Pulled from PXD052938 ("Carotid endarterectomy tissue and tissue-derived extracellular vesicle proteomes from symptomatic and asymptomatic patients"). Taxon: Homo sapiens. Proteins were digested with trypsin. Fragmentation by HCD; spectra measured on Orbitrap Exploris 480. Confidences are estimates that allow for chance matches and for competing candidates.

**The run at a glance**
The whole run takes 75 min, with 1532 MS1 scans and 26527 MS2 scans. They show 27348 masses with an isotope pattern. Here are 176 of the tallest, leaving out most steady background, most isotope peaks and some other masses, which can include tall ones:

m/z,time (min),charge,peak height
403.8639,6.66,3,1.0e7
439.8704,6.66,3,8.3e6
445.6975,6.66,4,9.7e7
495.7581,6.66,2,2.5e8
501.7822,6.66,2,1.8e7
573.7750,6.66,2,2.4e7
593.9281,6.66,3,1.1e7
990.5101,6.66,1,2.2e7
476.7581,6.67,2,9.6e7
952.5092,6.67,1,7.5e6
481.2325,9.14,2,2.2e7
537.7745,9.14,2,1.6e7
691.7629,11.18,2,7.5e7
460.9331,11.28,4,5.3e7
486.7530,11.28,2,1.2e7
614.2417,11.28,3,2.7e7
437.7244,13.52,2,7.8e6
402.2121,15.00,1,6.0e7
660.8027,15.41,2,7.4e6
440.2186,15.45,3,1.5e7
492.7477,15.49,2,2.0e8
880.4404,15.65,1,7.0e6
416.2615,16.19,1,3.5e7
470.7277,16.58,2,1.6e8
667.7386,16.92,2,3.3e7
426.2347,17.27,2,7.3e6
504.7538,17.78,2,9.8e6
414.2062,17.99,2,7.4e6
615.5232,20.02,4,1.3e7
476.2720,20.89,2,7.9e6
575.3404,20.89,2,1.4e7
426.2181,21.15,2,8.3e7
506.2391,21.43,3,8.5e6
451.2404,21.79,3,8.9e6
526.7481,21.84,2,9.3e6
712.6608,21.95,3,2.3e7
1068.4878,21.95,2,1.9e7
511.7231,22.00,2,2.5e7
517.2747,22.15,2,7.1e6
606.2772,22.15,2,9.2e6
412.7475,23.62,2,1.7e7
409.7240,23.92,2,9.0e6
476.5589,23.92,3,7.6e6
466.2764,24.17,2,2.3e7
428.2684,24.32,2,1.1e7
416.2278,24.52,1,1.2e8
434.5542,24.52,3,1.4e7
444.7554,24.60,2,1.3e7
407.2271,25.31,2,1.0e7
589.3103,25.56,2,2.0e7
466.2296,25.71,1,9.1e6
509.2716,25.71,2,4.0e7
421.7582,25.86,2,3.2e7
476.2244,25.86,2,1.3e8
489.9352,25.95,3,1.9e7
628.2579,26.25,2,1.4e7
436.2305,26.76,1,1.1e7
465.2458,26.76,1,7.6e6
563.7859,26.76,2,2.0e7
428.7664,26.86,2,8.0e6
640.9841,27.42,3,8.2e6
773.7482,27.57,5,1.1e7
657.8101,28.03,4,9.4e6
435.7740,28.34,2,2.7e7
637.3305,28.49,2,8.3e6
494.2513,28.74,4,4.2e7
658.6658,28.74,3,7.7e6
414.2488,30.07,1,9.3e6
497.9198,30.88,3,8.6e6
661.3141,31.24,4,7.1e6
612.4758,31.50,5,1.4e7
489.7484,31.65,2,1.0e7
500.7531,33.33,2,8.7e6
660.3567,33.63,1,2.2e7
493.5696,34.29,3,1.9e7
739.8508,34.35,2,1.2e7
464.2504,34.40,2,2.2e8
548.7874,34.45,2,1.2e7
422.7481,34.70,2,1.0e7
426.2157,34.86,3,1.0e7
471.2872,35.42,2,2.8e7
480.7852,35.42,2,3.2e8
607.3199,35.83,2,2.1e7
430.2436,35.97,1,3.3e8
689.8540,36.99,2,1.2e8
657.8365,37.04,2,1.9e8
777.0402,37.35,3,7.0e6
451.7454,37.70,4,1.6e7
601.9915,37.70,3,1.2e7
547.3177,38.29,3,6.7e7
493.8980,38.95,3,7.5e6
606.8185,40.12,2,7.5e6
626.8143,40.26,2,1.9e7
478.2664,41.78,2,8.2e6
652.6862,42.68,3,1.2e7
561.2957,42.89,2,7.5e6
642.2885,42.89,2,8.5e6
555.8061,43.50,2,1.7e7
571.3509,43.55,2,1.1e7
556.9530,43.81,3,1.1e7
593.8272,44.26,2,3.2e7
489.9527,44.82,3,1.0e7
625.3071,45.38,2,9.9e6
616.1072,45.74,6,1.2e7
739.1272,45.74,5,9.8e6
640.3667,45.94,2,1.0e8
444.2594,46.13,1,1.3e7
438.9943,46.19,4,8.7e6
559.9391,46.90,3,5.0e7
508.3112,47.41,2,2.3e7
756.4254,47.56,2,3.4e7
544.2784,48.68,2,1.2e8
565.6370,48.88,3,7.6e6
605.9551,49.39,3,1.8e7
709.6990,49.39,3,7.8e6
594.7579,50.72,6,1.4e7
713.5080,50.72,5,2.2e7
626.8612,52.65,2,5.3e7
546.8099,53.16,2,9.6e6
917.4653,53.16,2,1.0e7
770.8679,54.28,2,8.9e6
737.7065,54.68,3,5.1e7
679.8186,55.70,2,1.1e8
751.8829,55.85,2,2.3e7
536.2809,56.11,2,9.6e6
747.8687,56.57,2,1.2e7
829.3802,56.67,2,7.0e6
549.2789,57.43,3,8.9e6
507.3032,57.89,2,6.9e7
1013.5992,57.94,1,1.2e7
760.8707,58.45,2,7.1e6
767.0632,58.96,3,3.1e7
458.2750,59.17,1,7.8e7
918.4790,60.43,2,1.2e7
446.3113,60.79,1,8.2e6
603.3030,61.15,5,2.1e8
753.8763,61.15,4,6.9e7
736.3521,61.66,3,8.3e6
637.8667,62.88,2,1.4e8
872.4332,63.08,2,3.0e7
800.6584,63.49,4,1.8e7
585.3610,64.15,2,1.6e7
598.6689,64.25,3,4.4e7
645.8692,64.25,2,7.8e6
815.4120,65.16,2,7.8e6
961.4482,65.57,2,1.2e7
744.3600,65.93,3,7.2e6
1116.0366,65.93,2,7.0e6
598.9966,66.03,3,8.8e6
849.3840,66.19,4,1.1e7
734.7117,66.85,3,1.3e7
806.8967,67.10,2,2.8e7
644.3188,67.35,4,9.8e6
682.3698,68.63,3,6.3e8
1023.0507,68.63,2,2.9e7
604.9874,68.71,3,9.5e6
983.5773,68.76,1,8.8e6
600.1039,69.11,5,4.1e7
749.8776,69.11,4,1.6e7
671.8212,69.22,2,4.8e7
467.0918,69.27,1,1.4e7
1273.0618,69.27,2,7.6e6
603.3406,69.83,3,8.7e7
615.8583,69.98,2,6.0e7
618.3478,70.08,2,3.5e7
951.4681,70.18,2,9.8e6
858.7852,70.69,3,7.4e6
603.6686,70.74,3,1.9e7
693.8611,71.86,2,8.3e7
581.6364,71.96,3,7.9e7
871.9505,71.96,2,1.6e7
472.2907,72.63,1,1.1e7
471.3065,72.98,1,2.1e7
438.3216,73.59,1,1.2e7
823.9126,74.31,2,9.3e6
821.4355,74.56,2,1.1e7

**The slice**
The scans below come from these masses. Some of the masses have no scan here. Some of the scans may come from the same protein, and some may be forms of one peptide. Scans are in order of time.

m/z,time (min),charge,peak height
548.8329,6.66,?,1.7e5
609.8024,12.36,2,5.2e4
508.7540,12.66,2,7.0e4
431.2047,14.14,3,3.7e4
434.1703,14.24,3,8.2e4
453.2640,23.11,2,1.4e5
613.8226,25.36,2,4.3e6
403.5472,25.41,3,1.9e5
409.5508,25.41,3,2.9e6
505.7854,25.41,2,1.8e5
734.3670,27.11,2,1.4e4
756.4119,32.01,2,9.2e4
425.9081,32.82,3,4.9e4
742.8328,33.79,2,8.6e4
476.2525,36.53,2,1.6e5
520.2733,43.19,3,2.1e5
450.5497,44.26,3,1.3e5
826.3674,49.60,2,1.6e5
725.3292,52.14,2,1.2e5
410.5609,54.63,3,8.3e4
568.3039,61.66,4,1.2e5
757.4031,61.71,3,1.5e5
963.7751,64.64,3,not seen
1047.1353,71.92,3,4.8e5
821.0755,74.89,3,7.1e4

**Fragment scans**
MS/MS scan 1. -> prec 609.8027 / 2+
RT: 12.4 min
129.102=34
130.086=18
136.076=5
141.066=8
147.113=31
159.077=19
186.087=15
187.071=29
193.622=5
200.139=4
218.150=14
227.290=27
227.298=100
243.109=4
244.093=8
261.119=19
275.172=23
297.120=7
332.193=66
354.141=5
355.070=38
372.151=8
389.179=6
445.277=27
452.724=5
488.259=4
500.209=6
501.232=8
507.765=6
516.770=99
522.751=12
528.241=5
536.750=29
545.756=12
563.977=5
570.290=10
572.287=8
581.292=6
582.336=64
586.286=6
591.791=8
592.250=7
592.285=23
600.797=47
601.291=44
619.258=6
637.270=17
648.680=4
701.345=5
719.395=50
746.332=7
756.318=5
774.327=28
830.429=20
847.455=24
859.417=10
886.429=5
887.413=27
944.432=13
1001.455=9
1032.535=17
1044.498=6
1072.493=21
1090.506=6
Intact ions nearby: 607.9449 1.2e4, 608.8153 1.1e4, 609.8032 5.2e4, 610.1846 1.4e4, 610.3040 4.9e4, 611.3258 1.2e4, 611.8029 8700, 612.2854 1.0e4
Fragment ions:
  129.102 y1-H2O
  130.086 y1-NH3
  147.113 y1
  159.077 a2
  186.087 int. GQ
  187.071 b2
  200.139 y2-H2O
  218.150 y2
  244.093 b3
  275.172 y3
  332.193 y4
  354.141 b4-H2O
  372.151 b4
  445.277 y5
  488.259 y9^2+
  500.209 b5
  501.232 b10^2+
  516.770 y10^2+
  528.241 b11-NH3^2+
  536.750 b11^2+
  572.287 y11-H2O^2+
  581.292 y11^2+
  582.336 y6
  600.797 precursor-H2O^2+
  601.291 precursor-NH3^2+
  619.258 b6-H2O
  637.270 b6
  719.395 y7
  746.332 a7
  756.318 b7-H2O
  774.327 b7
  830.429 y8-NH3
  847.455 y8
  859.417 a8
  887.413 b8
  944.432 b9
  1001.455 b10
  1032.535 y10
  1044.498 a11
  1072.493 b11
Best hit: GEGQQHHLGGAK [0.99]
Protein: Fibrinogen gamma chain (FGG, P02679)

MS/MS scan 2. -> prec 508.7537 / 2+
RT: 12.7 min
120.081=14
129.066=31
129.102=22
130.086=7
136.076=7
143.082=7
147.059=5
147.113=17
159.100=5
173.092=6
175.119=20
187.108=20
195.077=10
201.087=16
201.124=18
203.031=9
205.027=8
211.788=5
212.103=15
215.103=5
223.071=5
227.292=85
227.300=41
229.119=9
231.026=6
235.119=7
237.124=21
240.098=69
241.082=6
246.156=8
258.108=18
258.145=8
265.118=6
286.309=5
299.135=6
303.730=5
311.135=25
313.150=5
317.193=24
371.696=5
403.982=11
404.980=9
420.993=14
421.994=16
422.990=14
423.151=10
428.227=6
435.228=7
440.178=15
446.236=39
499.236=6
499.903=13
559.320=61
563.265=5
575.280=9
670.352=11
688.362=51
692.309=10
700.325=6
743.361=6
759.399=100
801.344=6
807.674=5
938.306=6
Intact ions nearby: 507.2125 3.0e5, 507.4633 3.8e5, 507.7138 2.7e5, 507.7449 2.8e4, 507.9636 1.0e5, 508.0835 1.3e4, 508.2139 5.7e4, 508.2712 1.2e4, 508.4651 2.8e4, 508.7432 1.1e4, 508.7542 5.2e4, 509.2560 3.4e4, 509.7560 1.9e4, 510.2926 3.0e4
Fragment ions:
  143.082 int. AA
  173.092 int. AE-CO
  175.119 y1
  201.087 int. AE
  240.098 b2-H2O
  241.082 b2-NH3
  246.156 y2
  258.108 b2
  311.135 b3-H2O
  317.193 y3
  428.227 y4-H2O
  435.228 y8-H2O^2+
  440.178 b4-H2O
  446.236 y4
  559.320 y5
  670.352 y6-H2O
  688.362 y6
  759.399 y7
Best hit: EQAELEAAR [0.99]
Protein: Plectin (PLEC, Q15149)

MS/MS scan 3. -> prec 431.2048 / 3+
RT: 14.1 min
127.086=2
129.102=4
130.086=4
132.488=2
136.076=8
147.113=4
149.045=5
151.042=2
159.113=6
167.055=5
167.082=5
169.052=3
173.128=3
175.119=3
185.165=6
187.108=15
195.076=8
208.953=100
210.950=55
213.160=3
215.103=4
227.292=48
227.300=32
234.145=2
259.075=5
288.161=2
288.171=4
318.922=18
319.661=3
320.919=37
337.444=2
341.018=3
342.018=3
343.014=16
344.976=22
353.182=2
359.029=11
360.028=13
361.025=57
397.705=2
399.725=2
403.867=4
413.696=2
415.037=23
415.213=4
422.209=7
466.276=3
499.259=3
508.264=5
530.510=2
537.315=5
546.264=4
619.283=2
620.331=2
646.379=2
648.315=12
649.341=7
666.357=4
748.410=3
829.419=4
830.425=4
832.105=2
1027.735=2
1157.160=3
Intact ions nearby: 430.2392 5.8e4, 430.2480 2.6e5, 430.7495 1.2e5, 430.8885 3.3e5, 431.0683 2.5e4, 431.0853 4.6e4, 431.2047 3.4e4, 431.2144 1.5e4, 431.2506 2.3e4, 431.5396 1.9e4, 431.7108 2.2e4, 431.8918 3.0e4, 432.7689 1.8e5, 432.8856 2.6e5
Fragment ions:
  129.102 y1-H2O
  130.086 y1-NH3
  136.076 immonium Y
  147.113 y1
  259.075 b2-H2O
  415.213 y6^2+
  466.276 y3
  499.259 y8-H2O^2+
  508.264 y8^2+
  537.315 y4
  666.357 y5
  829.419 y6
Best hit: EM[+15.9949]SVYEAYRK [0.90]
Protein: Plectin (PLEC, Q15149)

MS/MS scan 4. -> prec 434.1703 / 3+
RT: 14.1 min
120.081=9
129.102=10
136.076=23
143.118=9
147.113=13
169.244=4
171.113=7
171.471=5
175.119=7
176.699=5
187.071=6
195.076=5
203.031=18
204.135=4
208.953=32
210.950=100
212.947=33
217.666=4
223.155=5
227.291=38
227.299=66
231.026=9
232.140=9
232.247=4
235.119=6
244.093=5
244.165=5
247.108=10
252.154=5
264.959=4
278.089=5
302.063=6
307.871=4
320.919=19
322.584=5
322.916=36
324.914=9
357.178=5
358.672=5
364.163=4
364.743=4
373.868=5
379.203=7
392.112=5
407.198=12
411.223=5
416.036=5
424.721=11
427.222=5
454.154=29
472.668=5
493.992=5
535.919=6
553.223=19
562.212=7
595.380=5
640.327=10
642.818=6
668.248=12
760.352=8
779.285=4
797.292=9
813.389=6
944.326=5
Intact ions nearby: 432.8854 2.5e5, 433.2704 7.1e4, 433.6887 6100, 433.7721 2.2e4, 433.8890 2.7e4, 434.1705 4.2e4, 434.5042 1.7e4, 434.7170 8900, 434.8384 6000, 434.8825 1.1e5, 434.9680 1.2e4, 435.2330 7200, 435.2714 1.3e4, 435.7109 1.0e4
Fragment ions:
  143.118 a2
  171.113 b2
  175.119 y1
  232.140 y2
  357.178 b4
  454.154 y3
  472.668 y7^2+
  553.223 y4
  668.248 y5
  779.285 y6-H2O
  797.292 y6
  944.326 y7
Best hit: LGADM[+15.9949]EDVC[+119.0041]GR [0.90]
Protein: Apolipoprotein E (APOE, P02649)

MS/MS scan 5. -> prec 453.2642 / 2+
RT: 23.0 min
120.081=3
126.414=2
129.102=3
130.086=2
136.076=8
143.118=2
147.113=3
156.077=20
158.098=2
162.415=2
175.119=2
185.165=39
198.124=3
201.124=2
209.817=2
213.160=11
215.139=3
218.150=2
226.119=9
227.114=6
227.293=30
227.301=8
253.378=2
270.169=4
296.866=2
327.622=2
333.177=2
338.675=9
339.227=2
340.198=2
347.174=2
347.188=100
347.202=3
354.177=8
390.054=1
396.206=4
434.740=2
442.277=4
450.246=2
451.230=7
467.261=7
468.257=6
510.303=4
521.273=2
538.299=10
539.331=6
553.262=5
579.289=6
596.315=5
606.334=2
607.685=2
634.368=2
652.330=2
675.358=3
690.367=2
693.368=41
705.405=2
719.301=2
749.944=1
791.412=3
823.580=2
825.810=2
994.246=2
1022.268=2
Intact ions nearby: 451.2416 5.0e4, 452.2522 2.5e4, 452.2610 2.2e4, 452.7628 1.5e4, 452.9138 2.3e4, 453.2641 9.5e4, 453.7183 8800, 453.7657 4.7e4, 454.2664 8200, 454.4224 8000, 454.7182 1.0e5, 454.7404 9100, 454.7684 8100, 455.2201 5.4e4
Fragment ions:
  156.077 y1
  185.165 a2
  213.160 b2
  226.119 y4-NH3^2+
  227.114 y2
  338.675 y6-NH3^2+
  340.198 y3
  347.188 y6^2+
  354.177 int. PQQ
  450.246 y4-H2O
  451.230 y4-NH3
  467.261 int. PQQL
  468.257 y4
  538.299 int. PQQLA
  579.289 y5-NH3
  596.315 y5
  693.368 y6
Best hit: LVPQQLAH [0.99]
Protein: Cytochrome c oxidase subunit 5B, mitochondrial (COX5B, P10606)
Likely also present: VNHAVLAVGYGEK (3+, m/z 452.91): y1 147.113, y3 333.177, y5 553.262, b6 634.368, y6 652.330, b7 705.405

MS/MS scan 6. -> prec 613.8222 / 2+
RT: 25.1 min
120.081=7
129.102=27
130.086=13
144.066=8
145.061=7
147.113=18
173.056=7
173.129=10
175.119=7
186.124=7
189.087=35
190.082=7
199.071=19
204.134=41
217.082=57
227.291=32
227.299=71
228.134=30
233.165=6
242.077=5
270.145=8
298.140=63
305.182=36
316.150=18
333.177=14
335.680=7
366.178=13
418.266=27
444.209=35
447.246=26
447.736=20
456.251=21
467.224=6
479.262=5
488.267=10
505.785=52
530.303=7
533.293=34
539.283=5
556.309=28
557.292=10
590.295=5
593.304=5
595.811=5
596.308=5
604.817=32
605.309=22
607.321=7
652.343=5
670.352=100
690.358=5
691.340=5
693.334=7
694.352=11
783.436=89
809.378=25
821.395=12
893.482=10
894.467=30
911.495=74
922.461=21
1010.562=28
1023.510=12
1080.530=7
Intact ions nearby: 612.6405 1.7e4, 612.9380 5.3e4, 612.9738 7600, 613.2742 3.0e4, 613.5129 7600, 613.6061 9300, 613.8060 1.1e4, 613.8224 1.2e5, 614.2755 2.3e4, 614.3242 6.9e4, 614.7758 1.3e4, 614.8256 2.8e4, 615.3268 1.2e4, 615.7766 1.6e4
Fragment ions:
  129.102 y1-H2O
  130.086 y1-NH3
  147.113 y1
  186.124 y2-H2O
  189.087 a2
  199.071 b2-H2O
  204.134 y2
  217.082 b2
  228.134 int. VQ
  298.140 b3-H2O
  305.182 y3
  316.150 b3
  335.680 y6^2+
  366.178 int. IHD
  418.266 y4
  444.209 b4
  447.246 y8-H2O^2+
  447.736 y8-NH3^2+
  456.251 y8^2+
  467.224 int. HDIT
  479.262 int. IHDI
  505.785 y9^2+
  533.293 y5
  539.283 b5-H2O
  556.309 y10^2+
  557.292 b5
  604.817 precursor-H2O^2+
  605.309 precursor-NH3^2+
  652.343 y6-H2O
  670.352 y6
  694.352 b6
  783.436 y7
  809.378 b7
  893.482 y8-H2O
  894.467 y8-NH3
  911.495 y8
  922.461 b8
  1010.562 y9
  1023.510 b9
  1080.530 b10
Best hit: DTVQIHDITGK [0.99]
Protein: Fibrinogen gamma chain (FGG, P02679)

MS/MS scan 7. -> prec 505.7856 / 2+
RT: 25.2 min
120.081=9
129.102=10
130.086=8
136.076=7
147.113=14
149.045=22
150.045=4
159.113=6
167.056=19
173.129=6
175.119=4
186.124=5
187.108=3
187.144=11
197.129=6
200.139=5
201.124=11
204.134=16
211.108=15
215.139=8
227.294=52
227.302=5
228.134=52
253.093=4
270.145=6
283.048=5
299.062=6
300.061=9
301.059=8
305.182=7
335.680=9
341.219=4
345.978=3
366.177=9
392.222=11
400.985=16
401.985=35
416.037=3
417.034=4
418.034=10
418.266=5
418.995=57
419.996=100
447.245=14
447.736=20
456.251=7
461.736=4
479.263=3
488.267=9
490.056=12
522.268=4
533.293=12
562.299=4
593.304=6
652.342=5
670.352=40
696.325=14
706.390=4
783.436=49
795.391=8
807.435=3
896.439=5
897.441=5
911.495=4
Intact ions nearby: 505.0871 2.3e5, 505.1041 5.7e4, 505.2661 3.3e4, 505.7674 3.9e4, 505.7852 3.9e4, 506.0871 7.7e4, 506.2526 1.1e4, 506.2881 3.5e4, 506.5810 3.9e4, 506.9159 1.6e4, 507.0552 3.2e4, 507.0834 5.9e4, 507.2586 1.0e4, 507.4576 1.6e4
Against scan 6, the neutral mass is about 216.07 Da lighter. Shared peaks include that scan's y3, y4, y5, y6, y6^2+, y7, y8 and y8^2+. Moved by the same mass: scan 6's b4 to 228.134 (b2 here), b5 to 341.219 (b3 here), b7 to 593.304 (b5 here), b8 to 706.390 (b6 here), b9 to 807.435 (b7 here).
Fragment ions:
  129.102 y1-H2O
  130.086 y1-NH3
  147.113 y1
  186.124 y2-H2O
  187.108 y2-NH3
  200.139 a2
  201.124 y4-NH3^2+
  204.134 y2
  211.108 b2-NH3
  228.134 b2
  305.182 y3
  335.680 y6^2+
  341.219 b3
  366.177 int. IHD
  392.222 y7^2+
  418.266 y4
  447.245 y8-H2O^2+
  447.736 y8-NH3^2+
  456.251 y8^2+
  479.263 int. IHDI
  533.293 y5
  593.304 b5
  652.342 y6-H2O
  670.352 y6
  706.390 b6
  783.436 y7
  807.435 b7
  911.495 y8
Best hit: VQIHDITGK [0.99]
Protein: Fibrinogen gamma chain (FGG, P02679)

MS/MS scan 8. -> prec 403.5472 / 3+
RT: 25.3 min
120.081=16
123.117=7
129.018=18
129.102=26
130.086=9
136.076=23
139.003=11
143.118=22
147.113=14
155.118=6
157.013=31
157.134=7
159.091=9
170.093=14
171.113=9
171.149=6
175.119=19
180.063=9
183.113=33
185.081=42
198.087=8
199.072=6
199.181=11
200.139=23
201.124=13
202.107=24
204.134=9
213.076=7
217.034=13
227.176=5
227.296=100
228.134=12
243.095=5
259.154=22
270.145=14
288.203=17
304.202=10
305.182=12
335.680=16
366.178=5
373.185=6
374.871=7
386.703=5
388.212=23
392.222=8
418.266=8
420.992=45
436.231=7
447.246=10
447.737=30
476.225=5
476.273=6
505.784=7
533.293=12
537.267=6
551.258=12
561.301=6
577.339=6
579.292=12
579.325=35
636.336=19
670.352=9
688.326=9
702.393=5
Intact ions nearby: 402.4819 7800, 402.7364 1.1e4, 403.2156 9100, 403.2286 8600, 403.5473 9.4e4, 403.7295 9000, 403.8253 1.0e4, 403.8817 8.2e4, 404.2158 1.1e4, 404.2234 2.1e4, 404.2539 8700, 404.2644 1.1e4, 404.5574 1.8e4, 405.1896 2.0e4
Fragment ions:
  129.102 y1-H2O
  130.086 y1-NH3
  147.113 y1
  199.072 b2
  201.124 y4-NH3^2+
  204.134 y2
  270.145 a3
  305.182 y3
  335.680 y6^2+
  392.222 y7^2+
  418.266 y4
  447.246 y8-H2O^2+
  447.737 y8-NH3^2+
  505.784 y9^2+
  533.293 y5
  670.352 y6
Best hit: DT[-18.0106]VQIHDITGK [0.45]; or D[-18.0106]TVQIHDITGK [0.45]
Protein: Fibrinogen gamma chain (FGG, P02679)

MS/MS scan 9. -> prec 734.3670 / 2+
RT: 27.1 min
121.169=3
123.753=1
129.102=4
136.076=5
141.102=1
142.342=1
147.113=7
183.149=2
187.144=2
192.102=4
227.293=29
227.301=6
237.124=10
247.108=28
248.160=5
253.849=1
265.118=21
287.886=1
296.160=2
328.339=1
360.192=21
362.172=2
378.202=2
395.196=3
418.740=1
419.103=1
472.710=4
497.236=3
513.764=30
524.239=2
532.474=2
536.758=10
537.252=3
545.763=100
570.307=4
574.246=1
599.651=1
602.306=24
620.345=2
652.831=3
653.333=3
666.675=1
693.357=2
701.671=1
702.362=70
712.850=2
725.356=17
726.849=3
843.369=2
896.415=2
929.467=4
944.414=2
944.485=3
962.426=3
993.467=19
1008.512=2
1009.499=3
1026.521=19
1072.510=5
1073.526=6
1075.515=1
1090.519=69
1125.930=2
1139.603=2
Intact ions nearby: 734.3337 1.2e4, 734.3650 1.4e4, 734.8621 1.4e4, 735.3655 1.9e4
Fragment ions:
  129.102 y1-H2O
  136.076 immonium Y
  147.113 y1
  237.124 a2
  247.108 b2-H2O
  248.160 y2
  265.118 b2
  360.192 b3-H2O
  378.202 b3
  395.196 y3
  497.236 y8^2+
  513.764 y9-CH4SO^2+
  524.239 y4
  536.758 y9-H2O^2+
  537.252 y9-NH3^2+
  545.763 y9^2+
  570.307 y10-CH4SO^2+
  602.306 y10^2+
  652.831 y11^2+
  653.333 y11^2+ isotope
  702.362 precursor-CH4SO^2+
  725.356 precursor-H2O^2+
  896.415 y7
  929.467 y8-CH4SO
  944.485 b8
  993.467 y8
  1026.521 y9-CH4SO
  1072.510 y9-H2O
  1073.526 b9
  1090.519 y9
  1139.603 y10-CH4SO
Best hit: YTLPPSREEM[+15.9949]TK [0.90]
Protein: Immunoglobulin heavy constant gamma 2 (IGHG2, P01859) (or a close relative)

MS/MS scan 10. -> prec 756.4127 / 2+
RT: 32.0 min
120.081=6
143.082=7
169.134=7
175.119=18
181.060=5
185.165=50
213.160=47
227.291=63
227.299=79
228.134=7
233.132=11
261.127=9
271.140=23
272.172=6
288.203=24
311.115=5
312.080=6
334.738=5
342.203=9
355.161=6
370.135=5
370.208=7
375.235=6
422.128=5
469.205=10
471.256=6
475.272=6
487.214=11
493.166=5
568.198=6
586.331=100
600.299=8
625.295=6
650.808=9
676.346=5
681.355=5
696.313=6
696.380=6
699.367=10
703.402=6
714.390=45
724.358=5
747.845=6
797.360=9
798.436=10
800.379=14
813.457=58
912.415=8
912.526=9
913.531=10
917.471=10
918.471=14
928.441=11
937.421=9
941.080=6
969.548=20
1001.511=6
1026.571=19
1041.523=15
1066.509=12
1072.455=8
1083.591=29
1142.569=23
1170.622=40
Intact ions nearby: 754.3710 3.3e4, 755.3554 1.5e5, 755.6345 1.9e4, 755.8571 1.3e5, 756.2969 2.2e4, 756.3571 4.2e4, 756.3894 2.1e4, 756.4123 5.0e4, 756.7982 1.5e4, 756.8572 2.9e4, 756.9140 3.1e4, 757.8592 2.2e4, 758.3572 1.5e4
Fragment ions:
  175.119 y1
  228.134 int. GGL
  288.203 y2
  375.235 y3
  586.331 y6
  681.355 b8-H2O
  696.380 y7-H2O
  699.367 b8
  714.390 y7
  798.436 b9
  813.457 y8
Best hit: VVESGGGLVQPGGSLR [0.90]

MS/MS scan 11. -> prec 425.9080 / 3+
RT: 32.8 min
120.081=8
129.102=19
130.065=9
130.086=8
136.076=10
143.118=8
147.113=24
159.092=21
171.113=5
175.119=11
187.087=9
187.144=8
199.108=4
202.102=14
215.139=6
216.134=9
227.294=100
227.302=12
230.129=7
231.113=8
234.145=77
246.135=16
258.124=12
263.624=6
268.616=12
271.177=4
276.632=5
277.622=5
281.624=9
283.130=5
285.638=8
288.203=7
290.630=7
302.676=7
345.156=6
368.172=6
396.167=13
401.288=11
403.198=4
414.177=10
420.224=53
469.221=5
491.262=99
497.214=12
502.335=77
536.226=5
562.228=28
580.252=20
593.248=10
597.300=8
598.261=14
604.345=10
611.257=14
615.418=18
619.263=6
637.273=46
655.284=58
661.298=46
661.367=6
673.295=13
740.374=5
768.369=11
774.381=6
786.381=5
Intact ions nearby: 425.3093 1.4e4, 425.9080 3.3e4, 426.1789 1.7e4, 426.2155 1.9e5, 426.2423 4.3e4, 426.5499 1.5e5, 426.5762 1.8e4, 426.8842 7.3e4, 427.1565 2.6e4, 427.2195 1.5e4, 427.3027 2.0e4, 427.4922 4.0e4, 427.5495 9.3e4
Fragment ions:
  175.119 y1
  271.177 y2-NH3
  288.203 y2
  401.288 y3
  502.335 y4
  562.228 b4
  597.300 b5-CH4SO
  615.418 y5
  661.298 b5
  774.381 b6
Best hit: M[+15.9949]REEVITLIR [0.99]
Protein: Ras GTPase-activating-like protein IQGAP1 (IQGAP1, P46940)
Likely also present: EFHTTGLAWSK (3+, m/z 426.22): y1 147.113, y2 234.145, b3 414.177, y3 420.224, y4 491.262, y5 604.345, y6 661.367, b6 673.295, b7 786.381

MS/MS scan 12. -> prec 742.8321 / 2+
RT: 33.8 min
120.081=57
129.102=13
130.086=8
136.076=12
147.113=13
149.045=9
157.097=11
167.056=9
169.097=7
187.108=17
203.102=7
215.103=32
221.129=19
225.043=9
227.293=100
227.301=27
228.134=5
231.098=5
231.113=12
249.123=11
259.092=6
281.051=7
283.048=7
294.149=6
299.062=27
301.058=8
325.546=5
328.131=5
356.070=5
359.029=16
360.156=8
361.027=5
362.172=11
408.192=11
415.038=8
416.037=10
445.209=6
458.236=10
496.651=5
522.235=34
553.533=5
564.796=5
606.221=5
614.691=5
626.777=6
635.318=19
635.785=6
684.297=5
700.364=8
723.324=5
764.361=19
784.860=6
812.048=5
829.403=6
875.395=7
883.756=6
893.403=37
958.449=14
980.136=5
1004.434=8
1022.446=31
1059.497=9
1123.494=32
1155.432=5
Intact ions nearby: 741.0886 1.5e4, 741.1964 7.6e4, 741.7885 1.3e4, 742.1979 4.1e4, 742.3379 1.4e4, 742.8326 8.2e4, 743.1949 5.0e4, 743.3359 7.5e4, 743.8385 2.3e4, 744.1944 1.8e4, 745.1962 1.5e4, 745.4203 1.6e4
Fragment ions:
  120.081 immonium F
  129.102 y1-H2O
  130.086 y1-NH3
  147.113 y1
  187.108 a2
  203.102 int. TE-CO
  215.103 b2
  221.129 int. FT-CO
  228.134 int. IN
  231.098 int. TE
  231.113 int. FT-H2O
  249.123 int. FT
  259.092 int. EE
  294.149 y2
  362.172 b3
  408.192 y3
  445.209 b4-H2O
  458.236 y4-CH4SO
  522.235 y4
  626.777 y10-H2O^2+
  635.318 y5
  635.785 y10^2+
  684.297 y11-H2O^2+
  700.364 y6-CH4SO
  764.361 y6
  829.403 y7-CH4SO
  875.395 y7-H2O
  893.403 y7
  958.449 y8-CH4SO
  1004.434 y8-H2O
  1022.446 y8
  1059.497 y9-CH4SO
  1123.494 y9
Best hit: VDFTEEEINNM[+15.9949]K [0.99]
Protein: Ras GTPase-activating-like protein IQGAP1 (IQGAP1, P46940)

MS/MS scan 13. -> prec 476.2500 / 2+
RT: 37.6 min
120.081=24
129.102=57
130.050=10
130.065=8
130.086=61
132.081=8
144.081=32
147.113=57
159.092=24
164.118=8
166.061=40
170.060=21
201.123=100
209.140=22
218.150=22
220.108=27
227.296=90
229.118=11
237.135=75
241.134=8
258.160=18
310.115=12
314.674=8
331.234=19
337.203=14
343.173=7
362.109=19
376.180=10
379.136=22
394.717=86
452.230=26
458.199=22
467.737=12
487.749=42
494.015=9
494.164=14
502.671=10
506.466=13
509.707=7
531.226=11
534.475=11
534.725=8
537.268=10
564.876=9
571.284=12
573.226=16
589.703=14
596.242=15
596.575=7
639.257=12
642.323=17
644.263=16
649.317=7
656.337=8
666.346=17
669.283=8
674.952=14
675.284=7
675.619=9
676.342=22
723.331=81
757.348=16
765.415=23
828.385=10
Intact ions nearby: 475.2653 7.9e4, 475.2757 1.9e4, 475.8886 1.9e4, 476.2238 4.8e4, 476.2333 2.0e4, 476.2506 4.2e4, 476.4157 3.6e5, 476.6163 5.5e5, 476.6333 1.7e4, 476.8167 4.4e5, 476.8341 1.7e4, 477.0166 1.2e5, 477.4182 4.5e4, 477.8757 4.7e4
Fragment ions:
  129.102 y1-H2O
  130.086 y1-NH3
  147.113 y1
  159.092 immonium W
  258.160 a2
  467.737 precursor-NH3^2+
  649.317 y5-NH3
  666.346 y5
  675.284 b5-NH3
  765.415 y6
Best hit: WVQDYIK [0.95]
Protein: C-C motif chemokine 14 (CCL14, Q16627)

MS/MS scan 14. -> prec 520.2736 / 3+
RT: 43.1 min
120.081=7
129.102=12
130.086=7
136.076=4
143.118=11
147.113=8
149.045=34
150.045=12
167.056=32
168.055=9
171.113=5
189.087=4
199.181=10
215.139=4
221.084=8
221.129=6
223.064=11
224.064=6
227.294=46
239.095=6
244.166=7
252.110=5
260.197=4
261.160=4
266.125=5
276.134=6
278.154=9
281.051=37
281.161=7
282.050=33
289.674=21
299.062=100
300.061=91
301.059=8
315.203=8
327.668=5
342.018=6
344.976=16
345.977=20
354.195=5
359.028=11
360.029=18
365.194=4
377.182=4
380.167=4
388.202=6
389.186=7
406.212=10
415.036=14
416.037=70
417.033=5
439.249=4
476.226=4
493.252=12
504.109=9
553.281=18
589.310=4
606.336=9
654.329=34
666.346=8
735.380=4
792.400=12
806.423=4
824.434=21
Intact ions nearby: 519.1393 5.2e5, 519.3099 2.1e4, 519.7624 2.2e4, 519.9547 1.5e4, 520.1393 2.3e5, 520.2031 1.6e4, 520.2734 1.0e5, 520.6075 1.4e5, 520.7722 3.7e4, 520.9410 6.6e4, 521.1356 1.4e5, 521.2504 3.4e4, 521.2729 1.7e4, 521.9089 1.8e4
Fragment ions:
  120.081 immonium F
  129.102 y1-H2O
  130.086 y1-NH3
  147.113 y1
  278.154 y2
  327.668 y5^2+
  365.194 b3
  377.182 int. TFQ
  380.167 int. NHQ
  388.202 y3-H2O
  389.186 y3-NH3
  406.212 y3
  476.226 b4-NH3
  493.252 b4
  553.281 y4
  589.310 b5-NH3
  606.336 b5
  654.329 y5
  666.346 y11^2+
  735.380 b6
  792.400 b7
  806.423 y7-H2O
  824.434 y7
Best hit: LNHQLEGLTFQMK [0.99]
Protein: Apolipoprotein A-IV (APOA4, P06727)

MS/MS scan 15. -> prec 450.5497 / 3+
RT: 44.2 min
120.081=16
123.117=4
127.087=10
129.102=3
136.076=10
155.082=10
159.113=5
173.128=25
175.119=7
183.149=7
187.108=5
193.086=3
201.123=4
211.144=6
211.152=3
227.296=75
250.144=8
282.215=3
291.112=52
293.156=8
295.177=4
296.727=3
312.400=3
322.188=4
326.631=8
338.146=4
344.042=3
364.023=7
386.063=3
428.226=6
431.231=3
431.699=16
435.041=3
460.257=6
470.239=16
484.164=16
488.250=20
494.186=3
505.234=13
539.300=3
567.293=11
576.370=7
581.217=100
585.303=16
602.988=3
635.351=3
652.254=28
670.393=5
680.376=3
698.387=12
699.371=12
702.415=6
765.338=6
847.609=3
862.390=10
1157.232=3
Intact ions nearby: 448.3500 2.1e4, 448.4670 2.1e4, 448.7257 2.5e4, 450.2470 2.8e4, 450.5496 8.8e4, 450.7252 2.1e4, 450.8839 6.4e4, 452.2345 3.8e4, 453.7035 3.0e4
Fragment ions:
  120.081 immonium F
  127.087 a2
  155.082 b2
  159.113 int. SV-CO
  175.119 y1
  183.149 int. PL-CO
  187.108 int. SV
  211.144 int. PL
  291.112 y4^2+
  326.631 y5^2+
  431.231 int. PSVF
  431.699 y7^2+
  460.257 a5
  470.239 b5-H2O
  484.164 y3
  488.250 b5
  505.234 y8^2+
  567.293 b6-H2O
  581.217 y4
  585.303 b6
  652.254 y5
  670.393 a7
  680.376 b7-H2O
  698.387 b7
  765.338 y6
  862.390 y7
Best hit: GPSVFPLAPC[+119.0041]SR [0.90]
Protein: Immunoglobulin heavy constant gamma 2 (IGHG2, P01859) (or a close relative)

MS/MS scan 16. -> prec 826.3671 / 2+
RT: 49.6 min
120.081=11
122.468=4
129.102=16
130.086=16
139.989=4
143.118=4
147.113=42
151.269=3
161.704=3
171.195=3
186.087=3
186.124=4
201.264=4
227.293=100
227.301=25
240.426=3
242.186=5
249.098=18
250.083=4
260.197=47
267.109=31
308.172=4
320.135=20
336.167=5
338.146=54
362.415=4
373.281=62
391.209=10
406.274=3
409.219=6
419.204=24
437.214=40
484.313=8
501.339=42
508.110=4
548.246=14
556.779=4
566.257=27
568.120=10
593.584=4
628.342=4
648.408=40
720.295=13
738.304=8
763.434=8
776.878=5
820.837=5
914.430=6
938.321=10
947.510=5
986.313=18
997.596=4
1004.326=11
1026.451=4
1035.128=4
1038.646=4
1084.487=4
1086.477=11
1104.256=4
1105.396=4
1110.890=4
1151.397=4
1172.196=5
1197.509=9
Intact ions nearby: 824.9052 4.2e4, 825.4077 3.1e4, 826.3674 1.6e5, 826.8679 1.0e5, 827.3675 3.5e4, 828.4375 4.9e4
Fragment ions:
  120.081 immonium F
  129.102 y1-H2O
  130.086 y1-NH3
  147.113 y1
  242.186 y2-H2O
  249.098 b2-H2O
  260.197 y2
  267.109 b2
  308.172 int. HAV
  320.135 b3-H2O
  338.146 b3
  373.281 y3
  409.219 a4
  419.204 b4-H2O
  437.214 b4
  484.313 y4-NH3
  501.339 y4
  548.246 b5-H2O
  566.257 b5
  648.408 y5
  720.295 b7-H2O
  738.304 b7
  763.434 y6
  914.430 y7
  986.313 b9-H2O
  1004.326 b9
  1086.477 y9
  1151.397 b10
  1197.509 y10-H2O
Best hit: EHAVEGDC[+47.9847]DFQLLK [0.90]
Protein: Alpha-2-HS-glycoprotein (AHSG, P02765)

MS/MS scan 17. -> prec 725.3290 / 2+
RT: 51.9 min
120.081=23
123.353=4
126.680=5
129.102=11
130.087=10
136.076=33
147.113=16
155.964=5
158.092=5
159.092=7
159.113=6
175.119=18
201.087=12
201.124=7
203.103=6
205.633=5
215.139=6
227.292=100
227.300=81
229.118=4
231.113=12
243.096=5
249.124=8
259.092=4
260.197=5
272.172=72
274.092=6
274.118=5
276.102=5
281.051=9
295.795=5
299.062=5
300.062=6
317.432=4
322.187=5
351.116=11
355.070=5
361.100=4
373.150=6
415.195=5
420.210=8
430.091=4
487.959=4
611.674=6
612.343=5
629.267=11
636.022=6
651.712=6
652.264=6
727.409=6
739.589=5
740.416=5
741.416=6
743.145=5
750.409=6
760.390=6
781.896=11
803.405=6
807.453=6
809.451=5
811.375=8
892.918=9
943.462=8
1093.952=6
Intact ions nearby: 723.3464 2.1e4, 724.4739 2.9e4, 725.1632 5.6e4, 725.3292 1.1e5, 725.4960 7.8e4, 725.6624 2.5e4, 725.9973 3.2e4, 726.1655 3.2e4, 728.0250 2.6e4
Fragment ions: nothing assigned
Best hit: unassigned

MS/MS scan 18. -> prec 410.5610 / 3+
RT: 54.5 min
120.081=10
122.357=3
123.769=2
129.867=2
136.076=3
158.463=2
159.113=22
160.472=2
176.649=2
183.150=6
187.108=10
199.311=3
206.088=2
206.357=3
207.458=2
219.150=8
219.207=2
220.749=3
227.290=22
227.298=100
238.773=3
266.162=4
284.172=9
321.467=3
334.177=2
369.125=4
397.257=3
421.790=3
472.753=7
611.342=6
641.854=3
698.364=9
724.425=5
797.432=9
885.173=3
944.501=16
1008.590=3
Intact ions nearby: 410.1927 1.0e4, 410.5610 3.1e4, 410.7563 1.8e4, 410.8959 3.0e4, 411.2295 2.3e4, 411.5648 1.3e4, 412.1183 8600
Fragment ions:
  120.081 immonium F
  159.113 a2
  187.108 b2
  266.162 y2-H2O
  284.172 y2
  334.177 int. SVF
  397.257 y3
  472.753 y7^2+
  698.364 y5
  797.432 y6
  944.501 y7
Best hit: VSVFVDWIHK [0.99]
Protein: Putative macrophage stimulating 1-like protein (MST1L, Q2TV78) (or a close relative)

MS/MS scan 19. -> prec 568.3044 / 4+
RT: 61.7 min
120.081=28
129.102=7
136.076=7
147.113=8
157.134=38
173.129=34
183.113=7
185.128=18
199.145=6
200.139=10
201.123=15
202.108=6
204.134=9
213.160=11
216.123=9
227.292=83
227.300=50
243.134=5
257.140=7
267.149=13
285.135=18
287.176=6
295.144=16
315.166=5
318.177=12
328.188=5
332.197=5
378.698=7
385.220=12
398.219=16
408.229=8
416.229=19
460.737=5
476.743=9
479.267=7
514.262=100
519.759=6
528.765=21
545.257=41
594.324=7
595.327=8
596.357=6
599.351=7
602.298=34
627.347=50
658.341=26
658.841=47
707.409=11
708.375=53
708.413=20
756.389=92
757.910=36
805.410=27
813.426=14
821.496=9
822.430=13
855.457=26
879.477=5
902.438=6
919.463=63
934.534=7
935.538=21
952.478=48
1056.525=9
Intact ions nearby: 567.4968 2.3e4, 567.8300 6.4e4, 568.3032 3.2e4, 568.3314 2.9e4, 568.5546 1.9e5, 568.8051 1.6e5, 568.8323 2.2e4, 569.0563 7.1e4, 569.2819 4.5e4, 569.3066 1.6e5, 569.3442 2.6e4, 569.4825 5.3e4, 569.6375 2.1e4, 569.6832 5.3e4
Fragment ions:
  120.081 immonium F
  129.102 y1-H2O
  136.076 immonium Y
  147.113 y1
  199.145 int. VV
  204.134 y2
  213.160 int. VL
  243.134 int. LE
  257.140 int. FH-CO
  285.135 int. FH
  318.177 y3
  328.188 int. EVV
  378.698 b6^2+
  385.220 b3
  398.219 int. LFH
  514.262 b4
  528.765 y9^2+
  599.351 a5
  602.298 y10^2+
  627.347 b5
  658.841 y11^2+
  756.389 b6
  757.910 y13^2+
  813.426 y14-H2O^2+
  822.430 y14^2+
  855.457 b7
  902.438 y8-NH3
  919.463 y8
  1056.525 y9
Best hit: RDLEIEVVLFHPNYNINGK [0.99]
Protein: Complement factor B (CFB, P00751)

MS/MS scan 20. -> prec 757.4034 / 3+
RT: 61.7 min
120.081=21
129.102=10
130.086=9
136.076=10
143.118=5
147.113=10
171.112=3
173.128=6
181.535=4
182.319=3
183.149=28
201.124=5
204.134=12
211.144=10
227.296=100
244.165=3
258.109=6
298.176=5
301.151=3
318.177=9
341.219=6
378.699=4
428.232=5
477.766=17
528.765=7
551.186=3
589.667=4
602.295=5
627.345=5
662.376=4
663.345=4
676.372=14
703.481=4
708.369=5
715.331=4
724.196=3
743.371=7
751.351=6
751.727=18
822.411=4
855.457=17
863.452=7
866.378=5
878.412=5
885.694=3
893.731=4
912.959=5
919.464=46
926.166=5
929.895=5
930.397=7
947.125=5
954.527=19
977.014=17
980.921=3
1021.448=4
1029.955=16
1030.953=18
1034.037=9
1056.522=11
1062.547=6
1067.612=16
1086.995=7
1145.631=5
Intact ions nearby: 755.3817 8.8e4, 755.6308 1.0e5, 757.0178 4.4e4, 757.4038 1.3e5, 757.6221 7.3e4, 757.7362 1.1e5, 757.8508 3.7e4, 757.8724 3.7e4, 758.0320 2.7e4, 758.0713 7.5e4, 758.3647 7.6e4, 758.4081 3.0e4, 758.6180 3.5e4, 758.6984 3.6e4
The same neutral mass as scan 19, at another charge and at about the same time. Recurring here: that scan's b7, y1, y2, y3, y8, y9, y9^2+ and y10^2+.
Fragment ions:
  120.081 immonium F
  129.102 y1-H2O
  130.086 y1-NH3
  136.076 immonium Y
  147.113 y1
  204.134 y2
  301.151 y3-NH3
  318.177 y3
  378.699 b6^2+
  428.232 b7^2+
  477.766 b8^2+
  528.765 y9^2+
  602.295 y10^2+
  627.345 b5
  676.372 b11^2+
  708.369 y6
  751.727 precursor-NH3^3+
  822.411 y7
  855.457 b7
  863.452 b14^2+
  919.464 y8
  954.527 b8
  977.014 b16^2+
  1034.037 b17^2+
  1056.522 y9
  1062.547 b18^2+
  1067.612 b9
Best hit: RDLEIEVVLFHPNYNINGK [0.99]
Protein: Complement factor B (CFB, P00751)

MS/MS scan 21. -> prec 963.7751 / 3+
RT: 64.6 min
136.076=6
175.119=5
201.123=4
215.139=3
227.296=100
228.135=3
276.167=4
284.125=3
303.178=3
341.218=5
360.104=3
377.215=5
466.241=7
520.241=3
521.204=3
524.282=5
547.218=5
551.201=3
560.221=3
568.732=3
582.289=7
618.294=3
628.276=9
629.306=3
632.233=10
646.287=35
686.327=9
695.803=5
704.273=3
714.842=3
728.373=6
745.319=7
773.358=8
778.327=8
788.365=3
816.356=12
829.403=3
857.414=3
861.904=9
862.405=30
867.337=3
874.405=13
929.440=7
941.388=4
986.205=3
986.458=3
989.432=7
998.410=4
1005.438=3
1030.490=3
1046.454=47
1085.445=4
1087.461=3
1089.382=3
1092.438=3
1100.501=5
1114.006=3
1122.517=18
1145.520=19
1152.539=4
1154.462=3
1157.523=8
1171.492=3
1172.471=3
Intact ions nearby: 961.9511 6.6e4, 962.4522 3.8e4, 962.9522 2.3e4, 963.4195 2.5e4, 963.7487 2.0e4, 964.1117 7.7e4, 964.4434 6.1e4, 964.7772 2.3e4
Fragment ions:
  175.119 y1
  276.167 y2
  377.215 y3
  524.282 y4
  547.218 b6
  582.289 b7-CH4SO
  618.294 a7
  628.276 b7-H2O
  632.233 int. PGDSM[+15.9949]Q
  646.287 b7
  714.842 y13^2+
  728.373 y6
  857.414 y7
  986.458 y8
  1100.501 y9
  1114.006 y21-NH3^2+
  1122.517 y21^2+
  1157.523 y10
Best hit: M[+15.9949]GPSSAVPGDSM[+15.9949]QLAITGGNEEGFFTTR [0.90]
Protein: Isoform C of Fibulin-1 (FBLN1, P23142-4)
Likely also present: QVYEEEYGSSLEDDVVGDTSGYYQR (3+, m/z 963.42): b2 228.135, y2 303.178, y3 466.241, b4 520.241, y4 629.306, y5 686.327, y6 773.358, b6 778.327, y7 874.405, b7 941.388, y8 989.432, b8 998.410, y9 1046.454, b9 1085.445, y10 1145.520, b10 1172.471

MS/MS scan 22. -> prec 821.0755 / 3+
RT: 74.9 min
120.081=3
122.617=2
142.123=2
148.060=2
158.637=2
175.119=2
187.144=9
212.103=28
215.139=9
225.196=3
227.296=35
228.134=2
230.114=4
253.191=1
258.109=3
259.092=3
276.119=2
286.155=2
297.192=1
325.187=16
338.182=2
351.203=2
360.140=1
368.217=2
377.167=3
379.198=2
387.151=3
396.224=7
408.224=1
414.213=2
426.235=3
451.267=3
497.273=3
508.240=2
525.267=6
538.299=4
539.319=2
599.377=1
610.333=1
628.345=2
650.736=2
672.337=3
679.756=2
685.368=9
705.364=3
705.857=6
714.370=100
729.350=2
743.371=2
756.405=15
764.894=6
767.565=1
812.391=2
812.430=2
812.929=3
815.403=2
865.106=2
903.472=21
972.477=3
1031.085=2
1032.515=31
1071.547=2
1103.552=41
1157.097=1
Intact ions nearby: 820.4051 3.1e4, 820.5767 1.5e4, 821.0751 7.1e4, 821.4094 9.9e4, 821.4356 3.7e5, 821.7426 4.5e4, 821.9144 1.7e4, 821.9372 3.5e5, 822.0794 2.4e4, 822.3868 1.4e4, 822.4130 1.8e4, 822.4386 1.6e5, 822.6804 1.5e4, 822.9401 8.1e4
Fragment ions:
  148.060 y1
  258.109 y2-H2O
  259.092 y2-NH3
  276.119 y2
  286.155 b2
  360.140 y3-NH3
  377.167 y3
  414.213 b3
  610.333 b5-H2O
  628.345 b5
  815.403 precursor-NH3^3+
  972.477 b8
  1071.547 b9
Best hit: WVQTLSEQVQEELLSSQVTQE [0.90]
Protein: Apolipoprotein E (APOE, P02649)

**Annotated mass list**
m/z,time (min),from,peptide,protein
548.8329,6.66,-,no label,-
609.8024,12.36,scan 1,GEGQQHHLGGAK,FGG
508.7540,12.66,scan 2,EQAELEAAR,PLEC
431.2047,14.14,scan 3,EM[+15.9949]SVYEAYRK,PLEC
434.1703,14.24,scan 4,LGADM[+15.9949]EDVC[+119.0041]GR,APOE
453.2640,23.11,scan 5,LVPQQLAH,COX5B
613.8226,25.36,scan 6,DTVQIHDITGK,FGG
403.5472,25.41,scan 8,DT[-18.0106]VQIHDITGK (site uncertain),FGG
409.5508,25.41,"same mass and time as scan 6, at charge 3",DTVQIHDITGK,FGG
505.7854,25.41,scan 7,VQIHDITGK,FGG
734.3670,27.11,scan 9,YTLPPSREEM[+15.9949]TK,IGHG2 (or a close relative)
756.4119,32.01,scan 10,VVESGGGLVQPGGSLR,-
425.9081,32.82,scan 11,M[+15.9949]REEVITLIR,IQGAP1
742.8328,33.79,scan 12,VDFTEEEINNM[+15.9949]K,IQGAP1
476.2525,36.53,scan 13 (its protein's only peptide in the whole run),WVQDYIK,CCL14 (rests on one peptide)
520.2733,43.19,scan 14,LNHQLEGLTFQMK,APOA4
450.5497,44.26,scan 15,GPSVFPLAPC[+119.0041]SR,IGHG2 (or a close relative)
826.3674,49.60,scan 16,EHAVEGDC[+47.9847]DFQLLK,AHSG
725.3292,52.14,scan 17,no label,-
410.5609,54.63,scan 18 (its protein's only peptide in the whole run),VSVFVDWIHK,MST1L (or a close relative) (rests on one peptide)
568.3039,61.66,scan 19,RDLEIEVVLFHPNYNINGK,CFB
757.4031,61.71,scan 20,RDLEIEVVLFHPNYNINGK,CFB
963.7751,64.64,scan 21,M[+15.9949]GPSSAVPGDSM[+15.9949]QLAITGGNEEGFFTTR,FBLN1
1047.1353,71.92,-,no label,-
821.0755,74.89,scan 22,WVQTLSEQVQEELLSSQVTQE,APOE

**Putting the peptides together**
- Scans 1, 6, 7 and 8: 3 peptides of Fibrinogen gamma chain (FGG, P02679). These scans cover residues 167-177 and 421-432 of its 453 residues.
- Scans 2 and 3: 2 peptides of Plectin (PLEC, Q15149). These scans cover residues 2100-2108 and 4288-4297 of its 4684 residues.
- Scans 4 and 22: 2 peptides of Apolipoprotein E (APOE, P02649). These scans cover residues 57-77 and 122-132 of its 317 residues.
- Scans 9 and 15: 2 peptides of Immunoglobulin heavy constant gamma 2 (IGHG2, P01859). These scans cover residues 5-16 and 228-239 of its 395 residues. Each could also come from a close relative.
- Scans 11 and 12: 2 peptides of Ras GTPase-activating-like protein IQGAP1 (IQGAP1, P46940). These scans cover residues 175-186 and 892-901 of its 1657 residues.